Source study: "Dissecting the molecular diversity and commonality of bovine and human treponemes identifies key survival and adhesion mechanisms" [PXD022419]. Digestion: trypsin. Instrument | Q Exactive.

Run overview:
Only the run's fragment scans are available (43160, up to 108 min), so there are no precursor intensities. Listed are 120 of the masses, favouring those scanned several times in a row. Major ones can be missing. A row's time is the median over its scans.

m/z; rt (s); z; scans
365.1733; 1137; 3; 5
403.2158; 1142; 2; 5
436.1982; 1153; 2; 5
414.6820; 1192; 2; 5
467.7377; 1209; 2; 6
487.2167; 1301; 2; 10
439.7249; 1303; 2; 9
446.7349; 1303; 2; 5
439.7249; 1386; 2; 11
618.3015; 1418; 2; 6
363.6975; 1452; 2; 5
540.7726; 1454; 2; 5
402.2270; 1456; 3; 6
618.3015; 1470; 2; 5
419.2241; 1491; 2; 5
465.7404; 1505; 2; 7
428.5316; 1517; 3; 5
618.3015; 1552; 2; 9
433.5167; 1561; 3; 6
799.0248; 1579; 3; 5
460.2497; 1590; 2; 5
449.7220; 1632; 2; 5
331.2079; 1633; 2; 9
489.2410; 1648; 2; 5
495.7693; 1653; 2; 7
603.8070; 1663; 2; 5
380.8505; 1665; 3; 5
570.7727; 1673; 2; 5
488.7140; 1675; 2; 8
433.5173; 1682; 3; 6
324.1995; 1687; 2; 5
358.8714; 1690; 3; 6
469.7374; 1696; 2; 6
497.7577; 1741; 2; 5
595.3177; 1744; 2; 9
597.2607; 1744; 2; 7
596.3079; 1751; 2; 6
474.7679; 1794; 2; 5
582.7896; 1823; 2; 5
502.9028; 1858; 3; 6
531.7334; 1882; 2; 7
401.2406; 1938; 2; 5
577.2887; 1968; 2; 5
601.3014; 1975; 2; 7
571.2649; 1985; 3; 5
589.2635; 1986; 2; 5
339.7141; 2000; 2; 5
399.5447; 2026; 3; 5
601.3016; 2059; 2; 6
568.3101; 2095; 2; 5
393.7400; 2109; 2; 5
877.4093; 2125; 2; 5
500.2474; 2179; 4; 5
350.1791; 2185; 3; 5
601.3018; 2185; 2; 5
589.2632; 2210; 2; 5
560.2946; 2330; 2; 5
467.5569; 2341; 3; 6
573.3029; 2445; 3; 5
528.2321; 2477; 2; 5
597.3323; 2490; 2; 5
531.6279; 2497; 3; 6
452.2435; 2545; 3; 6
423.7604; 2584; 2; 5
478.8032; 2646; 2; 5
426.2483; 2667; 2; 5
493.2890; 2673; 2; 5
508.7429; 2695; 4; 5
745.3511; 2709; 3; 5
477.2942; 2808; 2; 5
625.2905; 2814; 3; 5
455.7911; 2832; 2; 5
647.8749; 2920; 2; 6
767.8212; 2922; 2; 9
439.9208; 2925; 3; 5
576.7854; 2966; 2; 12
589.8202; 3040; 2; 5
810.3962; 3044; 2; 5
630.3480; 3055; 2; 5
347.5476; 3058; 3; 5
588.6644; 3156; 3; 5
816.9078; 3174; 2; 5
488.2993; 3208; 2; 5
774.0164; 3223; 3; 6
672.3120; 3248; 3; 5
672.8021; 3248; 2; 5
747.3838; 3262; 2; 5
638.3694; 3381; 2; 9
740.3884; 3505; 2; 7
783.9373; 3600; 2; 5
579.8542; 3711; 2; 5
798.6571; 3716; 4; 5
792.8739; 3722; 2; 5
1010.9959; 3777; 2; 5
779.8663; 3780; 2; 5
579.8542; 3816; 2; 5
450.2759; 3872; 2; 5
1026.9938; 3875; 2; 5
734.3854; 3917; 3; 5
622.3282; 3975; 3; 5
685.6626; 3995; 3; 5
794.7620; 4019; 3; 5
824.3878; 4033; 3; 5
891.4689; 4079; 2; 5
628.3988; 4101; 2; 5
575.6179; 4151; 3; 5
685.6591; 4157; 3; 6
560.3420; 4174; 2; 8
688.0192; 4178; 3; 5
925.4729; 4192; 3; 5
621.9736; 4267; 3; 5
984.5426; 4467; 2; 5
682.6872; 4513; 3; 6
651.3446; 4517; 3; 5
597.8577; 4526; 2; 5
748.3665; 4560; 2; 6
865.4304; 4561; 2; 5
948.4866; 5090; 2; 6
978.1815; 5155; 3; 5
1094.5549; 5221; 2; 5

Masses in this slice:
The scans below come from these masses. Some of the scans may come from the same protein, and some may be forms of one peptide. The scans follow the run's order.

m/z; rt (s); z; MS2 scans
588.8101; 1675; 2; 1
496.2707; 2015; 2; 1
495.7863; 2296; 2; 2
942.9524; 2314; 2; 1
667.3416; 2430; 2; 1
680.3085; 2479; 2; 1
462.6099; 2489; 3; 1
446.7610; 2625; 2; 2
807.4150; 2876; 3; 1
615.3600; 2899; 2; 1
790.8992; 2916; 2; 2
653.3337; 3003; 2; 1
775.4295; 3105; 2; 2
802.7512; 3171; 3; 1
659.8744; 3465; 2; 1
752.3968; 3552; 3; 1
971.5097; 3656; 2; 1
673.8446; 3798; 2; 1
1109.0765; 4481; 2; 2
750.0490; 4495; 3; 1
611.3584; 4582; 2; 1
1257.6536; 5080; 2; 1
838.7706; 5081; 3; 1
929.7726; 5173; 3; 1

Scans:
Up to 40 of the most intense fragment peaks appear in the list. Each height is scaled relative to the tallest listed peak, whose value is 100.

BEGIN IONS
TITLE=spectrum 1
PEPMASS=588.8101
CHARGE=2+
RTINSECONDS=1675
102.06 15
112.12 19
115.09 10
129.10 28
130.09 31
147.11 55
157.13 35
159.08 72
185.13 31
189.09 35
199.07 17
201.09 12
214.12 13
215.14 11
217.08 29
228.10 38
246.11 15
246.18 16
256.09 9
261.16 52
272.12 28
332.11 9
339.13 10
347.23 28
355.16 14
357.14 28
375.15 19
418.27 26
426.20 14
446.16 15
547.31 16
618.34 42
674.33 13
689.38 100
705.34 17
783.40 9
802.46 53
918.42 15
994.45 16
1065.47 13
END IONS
Interpretation: TGSELAAEATVK, probability 99%
Matched peaks:
* 147.11 = y1
* 246.18 = y2
* 347.23 = y3
* 418.27 = y4
* 547.31 = y5
* 618.34 = y6
* 689.38 = y7
* 802.46 = y8
* 159.08 = b2
* 246.11 = b3
* 375.15 = b4
* 129.10 = y1-18
* 130.09 = y1-17
* 228.10 = b3-18
* 357.14 = b4-18
* 157.13 = internal-LA-28
* 185.13 = internal-LA
* 189.09 = internal-SE-28
* 199.07 = internal-SE-18
* 201.09 = internal-AE
* 217.08 = internal-SE
* 272.12 = internal-AAE
* 102.06 = Imm-E

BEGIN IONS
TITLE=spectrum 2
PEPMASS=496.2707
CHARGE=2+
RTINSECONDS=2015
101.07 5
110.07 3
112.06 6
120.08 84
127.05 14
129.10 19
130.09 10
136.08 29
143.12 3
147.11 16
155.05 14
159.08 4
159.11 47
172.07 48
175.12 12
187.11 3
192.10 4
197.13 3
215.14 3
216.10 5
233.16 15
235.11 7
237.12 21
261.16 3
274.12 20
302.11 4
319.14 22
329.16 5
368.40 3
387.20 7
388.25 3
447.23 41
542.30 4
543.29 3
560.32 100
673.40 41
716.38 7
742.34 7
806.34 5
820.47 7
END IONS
Interpretation: GNFIITNGR, probability 99%
Matched peaks:
* 175.12 = y1
* 447.23 = y4
* 560.32 = y5
* 673.40 = y6
* 820.47 = y7
* 172.07 = b2
* 319.14 = b3
* 329.16 = y3-17
* 542.30 = y5-18
* 543.29 = y5-17
* 155.05 = b2-17
* 302.11 = b3-17
* 197.13 = internal-IT-18
* 215.14 = internal-IT
* 216.10 = internal-TN
* 233.16 = internal-FI-28
* 261.16 = internal-FI
* 120.08 = Imm-F

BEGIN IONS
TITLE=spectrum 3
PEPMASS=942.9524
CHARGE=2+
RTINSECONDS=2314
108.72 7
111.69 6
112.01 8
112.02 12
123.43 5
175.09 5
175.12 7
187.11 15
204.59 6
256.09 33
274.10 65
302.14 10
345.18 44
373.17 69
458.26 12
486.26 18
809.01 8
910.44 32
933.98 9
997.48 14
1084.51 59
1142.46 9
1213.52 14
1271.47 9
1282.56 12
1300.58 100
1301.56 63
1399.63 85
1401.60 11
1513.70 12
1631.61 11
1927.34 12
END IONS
Interpretation: ASDVIVSESSGFSSNAATR, probability 99%
Matched peaks:
* 175.12 = y1
* 910.44 = y9
* 997.48 = y10
* 1084.51 = y11
* 1213.52 = y12
* 1300.58 = y13
* 1399.63 = y14
* 274.10 = b3
* 373.17 = b4
* 486.26 = b5
* 1282.56 = y13-18
* 256.09 = b3-18
* 345.18 = a4
* 458.26 = a5
* 187.11 = internal-VS
* 302.14 = internal-SDV

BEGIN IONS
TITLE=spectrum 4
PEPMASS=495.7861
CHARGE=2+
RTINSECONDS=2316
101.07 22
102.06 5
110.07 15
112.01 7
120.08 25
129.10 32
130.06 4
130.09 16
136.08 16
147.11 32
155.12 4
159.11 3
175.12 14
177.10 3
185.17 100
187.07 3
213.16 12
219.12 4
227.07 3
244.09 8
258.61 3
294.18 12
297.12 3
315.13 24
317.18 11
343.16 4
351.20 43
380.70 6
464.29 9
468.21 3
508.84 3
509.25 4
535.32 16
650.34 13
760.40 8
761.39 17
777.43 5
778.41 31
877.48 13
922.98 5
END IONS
Interpretation: LVQDAIGFK, probability 99%
Matched peaks:
* 147.11 = y1
* 294.18 = y2
* 351.20 = y3
* 464.29 = y4
* 535.32 = y5
* 650.34 = y6
* 778.41 = y7
* 877.48 = y8
* 213.16 = b2
* 129.10 = y1-18
* 130.09 = y1-17
* 760.40 = y7-18
* 761.39 = y7-17
* 380.70 = y7-18^2+
* 185.17 = a2
* 187.07 = internal-DA
* 244.09 = internal-QD
* 315.13 = internal-QDA
* 343.16 = internal-VQD
* 101.07 = Imm-Q
* 120.08 = Imm-F

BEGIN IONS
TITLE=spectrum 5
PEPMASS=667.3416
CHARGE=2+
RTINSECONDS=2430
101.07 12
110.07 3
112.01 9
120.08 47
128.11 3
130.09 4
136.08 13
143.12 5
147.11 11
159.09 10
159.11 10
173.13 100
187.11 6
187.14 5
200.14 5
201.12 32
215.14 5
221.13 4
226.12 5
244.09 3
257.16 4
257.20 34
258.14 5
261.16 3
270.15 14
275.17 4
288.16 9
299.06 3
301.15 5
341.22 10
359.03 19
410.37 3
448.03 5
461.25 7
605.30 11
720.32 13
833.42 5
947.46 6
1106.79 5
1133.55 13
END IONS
Interpretation: TVSVNIDGSWQK, probability 99%
Matched peaks:
* 147.11 = y1
* 275.17 = y2
* 461.25 = y3
* 605.30 = y5
* 720.32 = y6
* 833.42 = y7
* 947.46 = y8
* 1133.55 = y10
* 201.12 = b2
* 288.16 = b3
* 130.09 = y1-17
* 257.16 = y2-18
* 258.14 = y2-17
* 270.15 = b3-18
* 173.13 = a2
* 159.11 = internal-VS-28
* 187.11 = internal-VS
* 301.15 = internal-SVN
* 101.07 = Imm-Q
* 159.09 = Imm-W

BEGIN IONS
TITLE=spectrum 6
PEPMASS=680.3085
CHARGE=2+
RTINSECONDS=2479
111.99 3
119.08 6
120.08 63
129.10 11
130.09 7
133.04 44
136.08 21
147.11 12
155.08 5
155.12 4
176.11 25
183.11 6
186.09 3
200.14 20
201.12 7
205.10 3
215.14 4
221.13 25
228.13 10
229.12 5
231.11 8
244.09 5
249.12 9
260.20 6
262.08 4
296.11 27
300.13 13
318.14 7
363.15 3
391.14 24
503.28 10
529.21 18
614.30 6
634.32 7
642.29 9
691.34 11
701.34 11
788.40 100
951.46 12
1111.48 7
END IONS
Interpretation: FTC(+57.02)YPGMGGELK, probability 99%
Matched peaks:
* 147.11 = y1
* 260.20 = y2
* 503.28 = y5
* 634.32 = y6
* 691.34 = y7
* 788.40 = y8
* 951.46 = y9
* 1111.48 = y10
* 249.12 = b2
* 129.10 = y1-18
* 130.09 = y1-17
* 231.11 = b2-18
* 391.14 = b3-18
* 221.13 = a2
* 155.08 = internal-PG
* 244.09 = internal-GGE
* 262.08 = internal-TC(+57.02)
* 318.14 = internal-YPG
* 529.21 = internal-PGMGGE
* 120.08 = Imm-F
* 133.04 = Imm-C(cam)
* 136.08 = Imm-Y

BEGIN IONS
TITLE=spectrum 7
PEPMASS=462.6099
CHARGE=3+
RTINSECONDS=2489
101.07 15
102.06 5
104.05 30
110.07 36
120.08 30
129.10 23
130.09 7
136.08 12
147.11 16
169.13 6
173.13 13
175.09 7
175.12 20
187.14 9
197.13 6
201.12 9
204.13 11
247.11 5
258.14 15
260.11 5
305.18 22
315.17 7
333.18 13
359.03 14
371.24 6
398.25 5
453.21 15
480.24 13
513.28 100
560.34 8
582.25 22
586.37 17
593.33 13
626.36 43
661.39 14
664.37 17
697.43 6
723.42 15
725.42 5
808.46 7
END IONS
Interpretation: RAGIDLVTVGVTGK, probability 99%
Matched peaks:
* 147.11 = y1
* 204.13 = y2
* 305.18 = y3
* 560.34 = y6
* 661.39 = y7
* 398.25 = b4
* 513.28 = b5
* 626.36 = b6
* 129.10 = y1-18
* 130.09 = y1-17
* 808.46 = b8-18
* 258.14 = internal-TVG
* 315.17 = internal-GVTG

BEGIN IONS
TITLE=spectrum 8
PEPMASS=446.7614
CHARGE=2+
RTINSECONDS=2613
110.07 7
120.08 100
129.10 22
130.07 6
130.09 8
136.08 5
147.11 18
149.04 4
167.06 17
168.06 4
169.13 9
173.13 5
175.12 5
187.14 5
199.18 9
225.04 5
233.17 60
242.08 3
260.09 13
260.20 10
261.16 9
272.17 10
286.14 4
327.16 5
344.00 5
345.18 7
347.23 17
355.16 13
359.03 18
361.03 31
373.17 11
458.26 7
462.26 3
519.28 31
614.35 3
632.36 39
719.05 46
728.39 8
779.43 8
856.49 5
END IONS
Interpretation: LFIGDSLK, probability 99%
Matched peaks:
* 147.11 = y1
* 260.20 = y2
* 347.23 = y3
* 462.26 = y4
* 519.28 = y5
* 632.36 = y6
* 779.43 = y7
* 261.16 = b2
* 129.10 = y1-18
* 130.09 = y1-17
* 614.35 = y6-18
* 233.17 = a2
* 242.08 = internal-GDS-18
* 260.09 = internal-GDS
* 286.14 = internal-IGD
* 373.17 = internal-IGDS
* 120.08 = Imm-F

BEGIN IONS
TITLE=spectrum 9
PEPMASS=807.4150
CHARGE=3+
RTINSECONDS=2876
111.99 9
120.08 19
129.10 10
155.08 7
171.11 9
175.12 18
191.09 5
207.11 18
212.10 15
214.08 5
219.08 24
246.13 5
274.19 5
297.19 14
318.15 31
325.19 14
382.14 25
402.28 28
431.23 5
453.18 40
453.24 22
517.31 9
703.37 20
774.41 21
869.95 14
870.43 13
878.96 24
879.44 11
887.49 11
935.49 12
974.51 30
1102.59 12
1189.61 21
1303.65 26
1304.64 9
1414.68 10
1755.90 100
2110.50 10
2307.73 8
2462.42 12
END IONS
Interpretation: SFM(+15.99)AVLPGGLQNSQSLAADDKVR, probability 99%
Matched peaks:
* 175.12 = y1
* 274.19 = y2
* 402.28 = y3
* 517.31 = y4
* 703.37 = y6
* 774.41 = y7
* 887.49 = y8
* 974.51 = y9
* 1102.59 = y10
* 1189.61 = y11
* 1303.65 = y12
* 1755.90 = y17
* 382.14 = b3
* 453.18 = b4
* 1414.68 = y13-17
* 869.95 = y17-17^2+
* 318.15 = b3-64
* 207.11 = a2
* 155.08 = internal-PG
* 171.11 = internal-AV
* 191.09 = internal-M(+15.99)A-28
* 212.10 = internal-PGG
* 219.08 = internal-M(+15.99)A
* 325.19 = internal-LPGG
* 431.23 = internal-M(+15.99)AVL
* 453.24 = internal-PGGLQ
* 120.08 = Imm-F

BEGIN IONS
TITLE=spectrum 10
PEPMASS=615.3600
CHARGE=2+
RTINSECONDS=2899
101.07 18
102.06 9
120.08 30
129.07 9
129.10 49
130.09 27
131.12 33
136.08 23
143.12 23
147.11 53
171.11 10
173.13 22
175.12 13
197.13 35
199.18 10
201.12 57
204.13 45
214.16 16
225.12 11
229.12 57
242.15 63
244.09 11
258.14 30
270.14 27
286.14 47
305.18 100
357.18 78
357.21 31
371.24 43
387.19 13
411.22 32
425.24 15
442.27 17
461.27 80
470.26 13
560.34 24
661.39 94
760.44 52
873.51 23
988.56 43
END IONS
Compared with scan 7, this peptide measures about 156.10 Da lighter. Recurring here: scan 7's y1, y2, y3, y6 and y7. Shifted by that mass: that scan's b4 to 242.15 (b3 here), b5 to 357.18 (b4 here), b6 to 470.26 (b5 here).
Interpretation: AGIDLVTVGVTGK, probability 99%
Matched peaks:
* 147.11 = y1
* 204.13 = y2
* 305.18 = y3
* 461.27 = y5
* 560.34 = y6
* 661.39 = y7
* 988.56 = y10
* 129.07 = b2
* 242.15 = b3
* 357.18 = b4
* 470.26 = b5
* 129.10 = y1-18
* 130.09 = y1-17
* 101.07 = a2
* 214.16 = a3
* 442.27 = a5
* 143.12 = internal-GI-28
* 171.11 = internal-GI
* 173.13 = internal-VT-28
* 201.12 = internal-VT
* 229.12 = internal-ID
* 258.14 = internal-TVG
* 286.14 = internal-GID
* 357.21 = internal-VTVG

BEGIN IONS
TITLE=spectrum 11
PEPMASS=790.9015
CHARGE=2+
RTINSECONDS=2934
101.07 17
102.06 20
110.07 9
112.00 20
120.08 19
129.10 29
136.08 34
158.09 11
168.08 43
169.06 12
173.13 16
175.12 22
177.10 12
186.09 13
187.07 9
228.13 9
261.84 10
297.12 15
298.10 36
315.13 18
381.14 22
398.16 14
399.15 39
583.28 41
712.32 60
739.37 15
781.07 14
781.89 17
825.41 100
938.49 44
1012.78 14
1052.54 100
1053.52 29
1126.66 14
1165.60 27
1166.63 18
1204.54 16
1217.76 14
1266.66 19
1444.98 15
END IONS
Interpretation: no peptide assigned

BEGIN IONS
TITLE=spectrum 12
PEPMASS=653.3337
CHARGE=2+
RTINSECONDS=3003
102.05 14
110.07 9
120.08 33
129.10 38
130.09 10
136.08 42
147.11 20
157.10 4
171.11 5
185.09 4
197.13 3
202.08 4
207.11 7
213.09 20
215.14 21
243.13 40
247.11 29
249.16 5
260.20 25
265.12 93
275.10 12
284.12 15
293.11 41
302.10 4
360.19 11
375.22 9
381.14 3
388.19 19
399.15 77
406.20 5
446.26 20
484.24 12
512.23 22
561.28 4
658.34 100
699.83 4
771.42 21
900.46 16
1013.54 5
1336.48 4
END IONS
Interpretation: EYIEIPDADLK, probability 99%
Matched peaks:
* 147.11 = y1
* 260.20 = y2
* 375.22 = y3
* 446.26 = y4
* 561.28 = y5
* 658.34 = y6
* 771.42 = y7
* 900.46 = y8
* 1013.54 = y9
* 293.11 = b2
* 406.20 = b3
* 129.10 = y1-18
* 130.09 = y1-17
* 275.10 = b2-18
* 388.19 = b3-18
* 102.05 = a1
* 265.12 = a2
* 185.09 = internal-PD-28
* 213.09 = internal-PD
* 215.14 = internal-IE-28
* 243.13 = internal-IE
* 284.12 = internal-PDA
* 302.10 = internal-DAD
* 399.15 = internal-PDAD
* 512.23 = internal-PDADL
* 136.08 = Imm-Y

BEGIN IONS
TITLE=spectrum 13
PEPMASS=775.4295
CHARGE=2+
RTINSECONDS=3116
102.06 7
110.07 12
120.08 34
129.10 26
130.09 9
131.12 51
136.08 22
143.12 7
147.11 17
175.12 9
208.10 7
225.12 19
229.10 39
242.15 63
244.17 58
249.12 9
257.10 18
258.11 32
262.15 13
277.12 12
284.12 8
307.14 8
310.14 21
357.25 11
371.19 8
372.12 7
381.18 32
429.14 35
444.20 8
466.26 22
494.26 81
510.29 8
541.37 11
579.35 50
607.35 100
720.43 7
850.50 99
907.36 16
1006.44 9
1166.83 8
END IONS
Interpretation: IQETDLPPDALLPK, probability 99%
Matched peaks:
* 147.11 = y1
* 244.17 = y2
* 357.25 = y3
* 541.37 = y5
* 850.50 = y8
* 242.15 = b2
* 371.19 = b3
* 129.10 = y1-18
* 130.09 = y1-17
* 225.12 = b2-17
* 284.12 = internal-PDA
* 310.14 = internal-PPD
* 381.18 = internal-PPDA
* 494.26 = internal-PPDAL
* 510.29 = internal-PDALL
* 607.35 = internal-PPDALL
* 102.06 = Imm-E

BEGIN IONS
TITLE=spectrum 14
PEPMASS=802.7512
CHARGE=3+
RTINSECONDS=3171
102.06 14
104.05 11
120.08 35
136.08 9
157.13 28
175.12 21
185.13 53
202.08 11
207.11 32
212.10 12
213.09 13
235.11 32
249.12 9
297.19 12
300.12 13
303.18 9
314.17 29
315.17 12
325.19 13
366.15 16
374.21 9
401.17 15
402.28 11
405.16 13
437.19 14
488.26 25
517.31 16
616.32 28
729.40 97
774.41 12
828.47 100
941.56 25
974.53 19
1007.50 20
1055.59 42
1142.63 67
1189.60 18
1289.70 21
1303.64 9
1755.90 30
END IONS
Interpretation: SFMAVLPGGLQNSQSLAADDKVR as its M+2 isotope, probability 99%
Matched peaks:
* 175.12 = y1
* 402.28 = y3
* 517.31 = y4
* 774.41 = y7
* 974.53 = y9
* 1189.60 = y11
* 1755.90 = y17
* 235.11 = b2
* 366.15 = b3
* 437.19 = b4
* 207.11 = a2
* 212.10 = internal-PGG
* 325.19 = internal-LPGG
* 104.05 = Imm-M
* 120.08 = Imm-F

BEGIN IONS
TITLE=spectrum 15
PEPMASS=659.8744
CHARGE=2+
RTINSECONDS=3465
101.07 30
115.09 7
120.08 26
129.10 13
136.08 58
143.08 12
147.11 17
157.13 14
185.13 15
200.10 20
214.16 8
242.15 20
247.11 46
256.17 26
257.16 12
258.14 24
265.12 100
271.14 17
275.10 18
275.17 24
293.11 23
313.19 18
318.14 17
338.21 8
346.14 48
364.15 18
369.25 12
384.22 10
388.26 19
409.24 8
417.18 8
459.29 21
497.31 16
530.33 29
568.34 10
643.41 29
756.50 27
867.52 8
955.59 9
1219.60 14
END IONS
Interpretation: EYAAQILAALQK, probability 99%
Matched peaks:
* 147.11 = y1
* 275.17 = y2
* 388.26 = y3
* 459.29 = y4
* 530.33 = y5
* 643.41 = y6
* 756.50 = y7
* 955.59 = y9
* 293.11 = b2
* 364.15 = b3
* 129.10 = y1-18
* 257.16 = y2-18
* 258.14 = y2-17
* 867.52 = y8-17
* 275.10 = b2-18
* 346.14 = b3-18
* 417.18 = b4-18
* 265.12 = a2
* 115.09 = internal-AA-28
* 143.08 = internal-AA
* 157.13 = internal-LA-28
* 185.13 = internal-LA
* 200.10 = internal-AQ
* 214.16 = internal-QI-28
* 242.15 = internal-QI
* 256.17 = internal-LAA
* 271.14 = internal-AAQ
* 313.19 = internal-AQI
* 369.25 = internal-ILAA
* 384.22 = internal-AAQI
* 101.07 = Imm-Q
* 136.08 = Imm-Y

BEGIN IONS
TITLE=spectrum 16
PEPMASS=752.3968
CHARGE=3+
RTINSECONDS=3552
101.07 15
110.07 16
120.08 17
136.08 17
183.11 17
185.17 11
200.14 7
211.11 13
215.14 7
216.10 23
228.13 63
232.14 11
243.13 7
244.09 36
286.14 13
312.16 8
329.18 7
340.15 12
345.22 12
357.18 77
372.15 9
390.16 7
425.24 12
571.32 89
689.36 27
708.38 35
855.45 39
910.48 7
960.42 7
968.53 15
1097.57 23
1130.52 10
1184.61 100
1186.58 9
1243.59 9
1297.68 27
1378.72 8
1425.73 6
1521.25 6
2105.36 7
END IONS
Interpretation: LNELVSSSQISEIFHPEIGR, probability 99%
Matched peaks:
* 232.14 = y2
* 345.22 = y3
* 571.32 = y5
* 708.38 = y6
* 855.45 = y7
* 968.53 = y8
* 1097.57 = y9
* 1184.61 = y10
* 1297.68 = y11
* 1425.73 = y12
* 228.13 = b2
* 357.18 = b3
* 211.11 = b2-17
* 340.15 = b3-17
* 200.14 = a2
* 329.18 = a3
* 215.14 = internal-EL-28
* 216.10 = internal-SQ
* 243.13 = internal-EL
* 244.09 = internal-NE
* 390.16 = internal-SSSQ
* 101.07 = Imm-Q
* 110.07 = Imm-H
* 120.08 = Imm-F

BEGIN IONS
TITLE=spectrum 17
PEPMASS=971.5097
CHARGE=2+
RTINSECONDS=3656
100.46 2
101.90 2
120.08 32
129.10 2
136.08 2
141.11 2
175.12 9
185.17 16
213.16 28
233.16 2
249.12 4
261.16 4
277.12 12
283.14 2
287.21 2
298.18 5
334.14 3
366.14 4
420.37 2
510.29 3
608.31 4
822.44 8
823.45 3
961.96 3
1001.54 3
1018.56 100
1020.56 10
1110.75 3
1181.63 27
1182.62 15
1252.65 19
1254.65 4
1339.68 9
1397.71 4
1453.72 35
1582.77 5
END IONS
Interpretation: VLFEGGSAYPVTLNATFR, probability 95% / VLFDAGSAYPVTLNATFR, probability 5%
More than one peptide fits the precursor and some of the fragments.
Matched peaks (first sequence):
* 175.12 = y1
* 608.31 = y5
* 822.44 = y7
* 1018.56 = y9
* 1181.63 = y10
* 1252.65 = y11
* 1339.68 = y12
* 1453.72 = y14
* 1582.77 = y15
* 213.16 = b2
* 1001.54 = y9-17
* 185.17 = a2
* 277.12 = internal-FE
* 298.18 = internal-PVT
* 334.14 = internal-FEG
* 120.08 = Imm-F
* 136.08 = Imm-Y

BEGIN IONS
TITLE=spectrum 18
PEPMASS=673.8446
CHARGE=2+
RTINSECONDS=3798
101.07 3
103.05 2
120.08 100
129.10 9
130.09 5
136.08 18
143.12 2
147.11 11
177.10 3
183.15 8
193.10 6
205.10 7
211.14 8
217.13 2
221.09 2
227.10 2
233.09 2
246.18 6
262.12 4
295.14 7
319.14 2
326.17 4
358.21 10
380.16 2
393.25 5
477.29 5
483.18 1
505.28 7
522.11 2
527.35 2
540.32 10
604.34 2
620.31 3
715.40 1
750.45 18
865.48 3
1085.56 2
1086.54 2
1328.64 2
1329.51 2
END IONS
Interpretation: GGFGYDPIFFVK, probability 99%
Matched peaks:
* 147.11 = y1
* 246.18 = y2
* 393.25 = y3
* 540.32 = y4
* 750.45 = y6
* 865.48 = y7
* 1085.56 = y9
* 262.12 = b3
* 319.14 = b4
* 129.10 = y1-18
* 130.09 = y1-17
* 177.10 = internal-GF-28
* 183.15 = internal-PI-28
* 193.10 = internal-GY-28
* 205.10 = internal-GF
* 211.14 = internal-PI
* 221.09 = internal-GY
* 295.14 = internal-FF
* 326.17 = internal-DPI
* 358.21 = internal-PIF
* 505.28 = internal-PIFF
* 120.08 = Imm-F
* 136.08 = Imm-Y

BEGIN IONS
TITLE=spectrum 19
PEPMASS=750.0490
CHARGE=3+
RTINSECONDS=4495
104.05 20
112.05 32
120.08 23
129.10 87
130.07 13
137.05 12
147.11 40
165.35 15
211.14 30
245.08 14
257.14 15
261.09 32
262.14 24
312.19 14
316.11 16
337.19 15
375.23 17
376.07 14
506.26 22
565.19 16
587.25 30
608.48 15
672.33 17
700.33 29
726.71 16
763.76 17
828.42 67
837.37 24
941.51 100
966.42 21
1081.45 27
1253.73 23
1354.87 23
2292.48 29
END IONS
Interpretation: KLPITC(+57.02)DIILDEAMEMLDK, probability 99%
Matched peaks:
* 147.11 = y1
* 262.14 = y2
* 375.23 = y3
* 506.26 = y4
* 837.37 = y7
* 966.42 = y8
* 1081.45 = y9
* 828.42 = b7
* 941.51 = b8
* 129.10 = y1-18
* 312.19 = internal-PIT
* 316.11 = internal-DEA
* 587.25 = internal-PITC(+57.02)D
* 700.33 = internal-PITC(+57.02)DI
* 104.05 = Imm-M

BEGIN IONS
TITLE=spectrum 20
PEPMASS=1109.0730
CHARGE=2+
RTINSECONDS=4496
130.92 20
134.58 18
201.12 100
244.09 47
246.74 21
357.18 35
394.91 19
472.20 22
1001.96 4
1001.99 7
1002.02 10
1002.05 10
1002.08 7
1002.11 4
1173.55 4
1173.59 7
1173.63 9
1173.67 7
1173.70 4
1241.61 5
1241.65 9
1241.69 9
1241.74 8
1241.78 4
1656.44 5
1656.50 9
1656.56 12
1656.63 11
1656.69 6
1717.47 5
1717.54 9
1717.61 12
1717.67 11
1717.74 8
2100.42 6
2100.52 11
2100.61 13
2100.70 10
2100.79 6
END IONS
Interpretation: not identified

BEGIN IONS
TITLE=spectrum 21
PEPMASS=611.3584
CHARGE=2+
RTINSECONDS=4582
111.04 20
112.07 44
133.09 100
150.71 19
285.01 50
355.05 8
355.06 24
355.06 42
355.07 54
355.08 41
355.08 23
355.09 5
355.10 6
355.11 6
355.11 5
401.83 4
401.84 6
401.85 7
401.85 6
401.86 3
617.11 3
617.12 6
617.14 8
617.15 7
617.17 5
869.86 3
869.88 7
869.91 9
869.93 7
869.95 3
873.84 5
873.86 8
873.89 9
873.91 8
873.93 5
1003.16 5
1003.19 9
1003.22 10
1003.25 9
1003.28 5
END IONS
Interpretation: no peptide assigned

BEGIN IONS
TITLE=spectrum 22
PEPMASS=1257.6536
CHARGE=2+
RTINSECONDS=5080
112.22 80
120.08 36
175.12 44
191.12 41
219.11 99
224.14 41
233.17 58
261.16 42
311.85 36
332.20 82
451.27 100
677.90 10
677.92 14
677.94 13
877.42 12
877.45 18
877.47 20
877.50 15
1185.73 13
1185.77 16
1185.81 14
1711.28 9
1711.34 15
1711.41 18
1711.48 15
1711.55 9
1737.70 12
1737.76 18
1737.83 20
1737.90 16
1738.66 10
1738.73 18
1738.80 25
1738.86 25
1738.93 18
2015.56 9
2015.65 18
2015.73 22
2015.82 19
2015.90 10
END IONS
Interpretation: AFLFLANGFEEVEAVTPIDYLR, probability 90%
Matched peaks:
* 175.12 = y1
* 451.27 = y3
* 877.47 = y7
* 1737.90 = y15
* 219.11 = b2
* 332.20 = b3
* 1738.86 = b16
* 191.12 = a2
* 233.17 = internal-FL-28
* 261.16 = internal-FL
* 120.08 = Imm-F

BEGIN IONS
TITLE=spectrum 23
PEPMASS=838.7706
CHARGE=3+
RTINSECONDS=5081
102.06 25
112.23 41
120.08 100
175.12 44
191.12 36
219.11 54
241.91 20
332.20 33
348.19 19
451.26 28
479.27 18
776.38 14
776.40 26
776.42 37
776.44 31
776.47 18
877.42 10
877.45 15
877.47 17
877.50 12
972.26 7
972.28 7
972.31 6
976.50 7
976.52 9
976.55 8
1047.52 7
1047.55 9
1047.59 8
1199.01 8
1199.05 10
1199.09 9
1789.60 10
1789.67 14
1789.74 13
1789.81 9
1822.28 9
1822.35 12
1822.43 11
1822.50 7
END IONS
The same neutral mass as scan 22, at another charge and at about the same time. Shared peaks include scan 22's b2, b3, y1, y3 and y7.
Interpretation: AFLFLANGFEEVEAVTPIDYLR, probability 90%
Matched peaks:
* 175.12 = y1
* 451.26 = y3
* 776.42 = y6
* 877.47 = y7
* 976.55 = y8
* 1047.59 = y9
* 219.11 = b2
* 332.20 = b3
* 479.27 = b4
* 191.12 = a2
* 102.06 = Imm-E
* 120.08 = Imm-F

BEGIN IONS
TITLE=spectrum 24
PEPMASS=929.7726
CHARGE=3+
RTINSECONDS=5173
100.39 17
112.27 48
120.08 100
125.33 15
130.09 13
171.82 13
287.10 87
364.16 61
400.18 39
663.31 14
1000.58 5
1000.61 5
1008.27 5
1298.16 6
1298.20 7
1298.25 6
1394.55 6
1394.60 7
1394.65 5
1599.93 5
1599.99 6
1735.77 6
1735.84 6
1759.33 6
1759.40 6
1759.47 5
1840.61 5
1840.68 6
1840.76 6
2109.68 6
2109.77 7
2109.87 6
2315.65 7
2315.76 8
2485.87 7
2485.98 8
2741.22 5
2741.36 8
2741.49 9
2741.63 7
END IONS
Interpretation: DGNIITAC(+57.02)SAGAAEEFSFALVEAVC(+57.02)GK, probability 60% / other, probability 40%
Matched peaks:
* 364.16 = y3
* 663.31 = y6
* 287.10 = b3
* 400.18 = b4
* 130.09 = y1-17
* 120.08 = Imm-F

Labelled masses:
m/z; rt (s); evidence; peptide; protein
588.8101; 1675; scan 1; TGSELAAEATVK; HTH cro/C1-type domain-containing protein (S6A8A2)
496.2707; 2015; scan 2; GNFIITNGR; fliF
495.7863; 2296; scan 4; LVQDAIGFK; fliF
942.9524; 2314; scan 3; ASDVIVSESSGFSSNAATR; HTH cro/C1-type domain-containing protein (S6A8A2)
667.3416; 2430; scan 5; TVSVNIDGSWQK; fliF
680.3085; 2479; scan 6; FTC(+57.02)YPGMGGELK; DJ-1 family protein (S6A2W4)
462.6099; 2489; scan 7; RAGIDLVTVGVTGK; DJ-1 family protein (S6A2W4)
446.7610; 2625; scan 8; LFIGDSLK; HTH cro/C1-type domain-containing protein (S6A8A2)
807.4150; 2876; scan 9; SFM(+15.99)AVLPGGLQNSQSLAADDKVR; DJ-1 family protein (S6A2W4)
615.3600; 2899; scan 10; AGIDLVTVGVTGK; DJ-1 family protein (S6A2W4)
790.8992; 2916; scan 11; unlabelled; -
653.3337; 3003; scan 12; EYIEIPDADLK; fliF
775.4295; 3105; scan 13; IQETDLPPDALLPK; HTH cro/C1-type domain-containing protein (S6A8A2)
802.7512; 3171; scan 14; SFMAVLPGGLQNSQSLAADDKVR as its M+2 isotope; DJ-1 family protein (S6A2W4)
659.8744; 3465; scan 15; EYAAQILAALQK; fliF
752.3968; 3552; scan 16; LNELVSSSQISEIFHPEIGR; fliF
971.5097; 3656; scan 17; VLFEGGSAYPVTLNATFR; HTH cro/C1-type domain-containing protein (S6A8A2)
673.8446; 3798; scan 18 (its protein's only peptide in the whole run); GGFGYDPIFFVK; dITP/XTP pyrophosphatase (S6A349) (rests on one peptide)
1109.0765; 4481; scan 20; unlabelled; -
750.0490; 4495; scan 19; KLPITC(+57.02)DIILDEAMEMLDK; DJ-1 family protein (S6A2W4)
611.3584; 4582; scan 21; unlabelled; -
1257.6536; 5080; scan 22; AFLFLANGFEEVEAVTPIDYLR; DJ-1 family protein (S6A2W4)
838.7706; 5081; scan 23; AFLFLANGFEEVEAVTPIDYLR; DJ-1 family protein (S6A2W4)
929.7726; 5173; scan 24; DGNIITAC(+57.02)SAGAAEEFSFALVEAVC(+57.02)GK (uncertain); DJ-1 family protein (S6A2W4), if the peptide is right

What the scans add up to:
- Scans 1, 3, 8, 13 and 17: 5 peptides of HTH cro/C1-type domain-containing protein (TPE_0978, S6A8A2, Treponema pedis). These scans cover residues 77-90, 160-167 and 237-285 of its 373 residues.
- Scans 2, 4, 5, 12, 15 and 16: 6 peptides of Flagellar MS-ring protein (fliF, S6A4N4, Treponema pedis). These scans cover residues 251-262, 362-381, 383-394, 400-408, 412-422 and 427-435 of its 567 residues.
- Scans 6, 7, 9, 10, 14, 19, 22 and 23: 6 peptides of DJ-1 family protein (TPE_0525, S6A2W4, Treponema pedis). These scans cover residues 4-39, 46-87 and 122-133 of its 184 residues. Scan 24 may belong here too.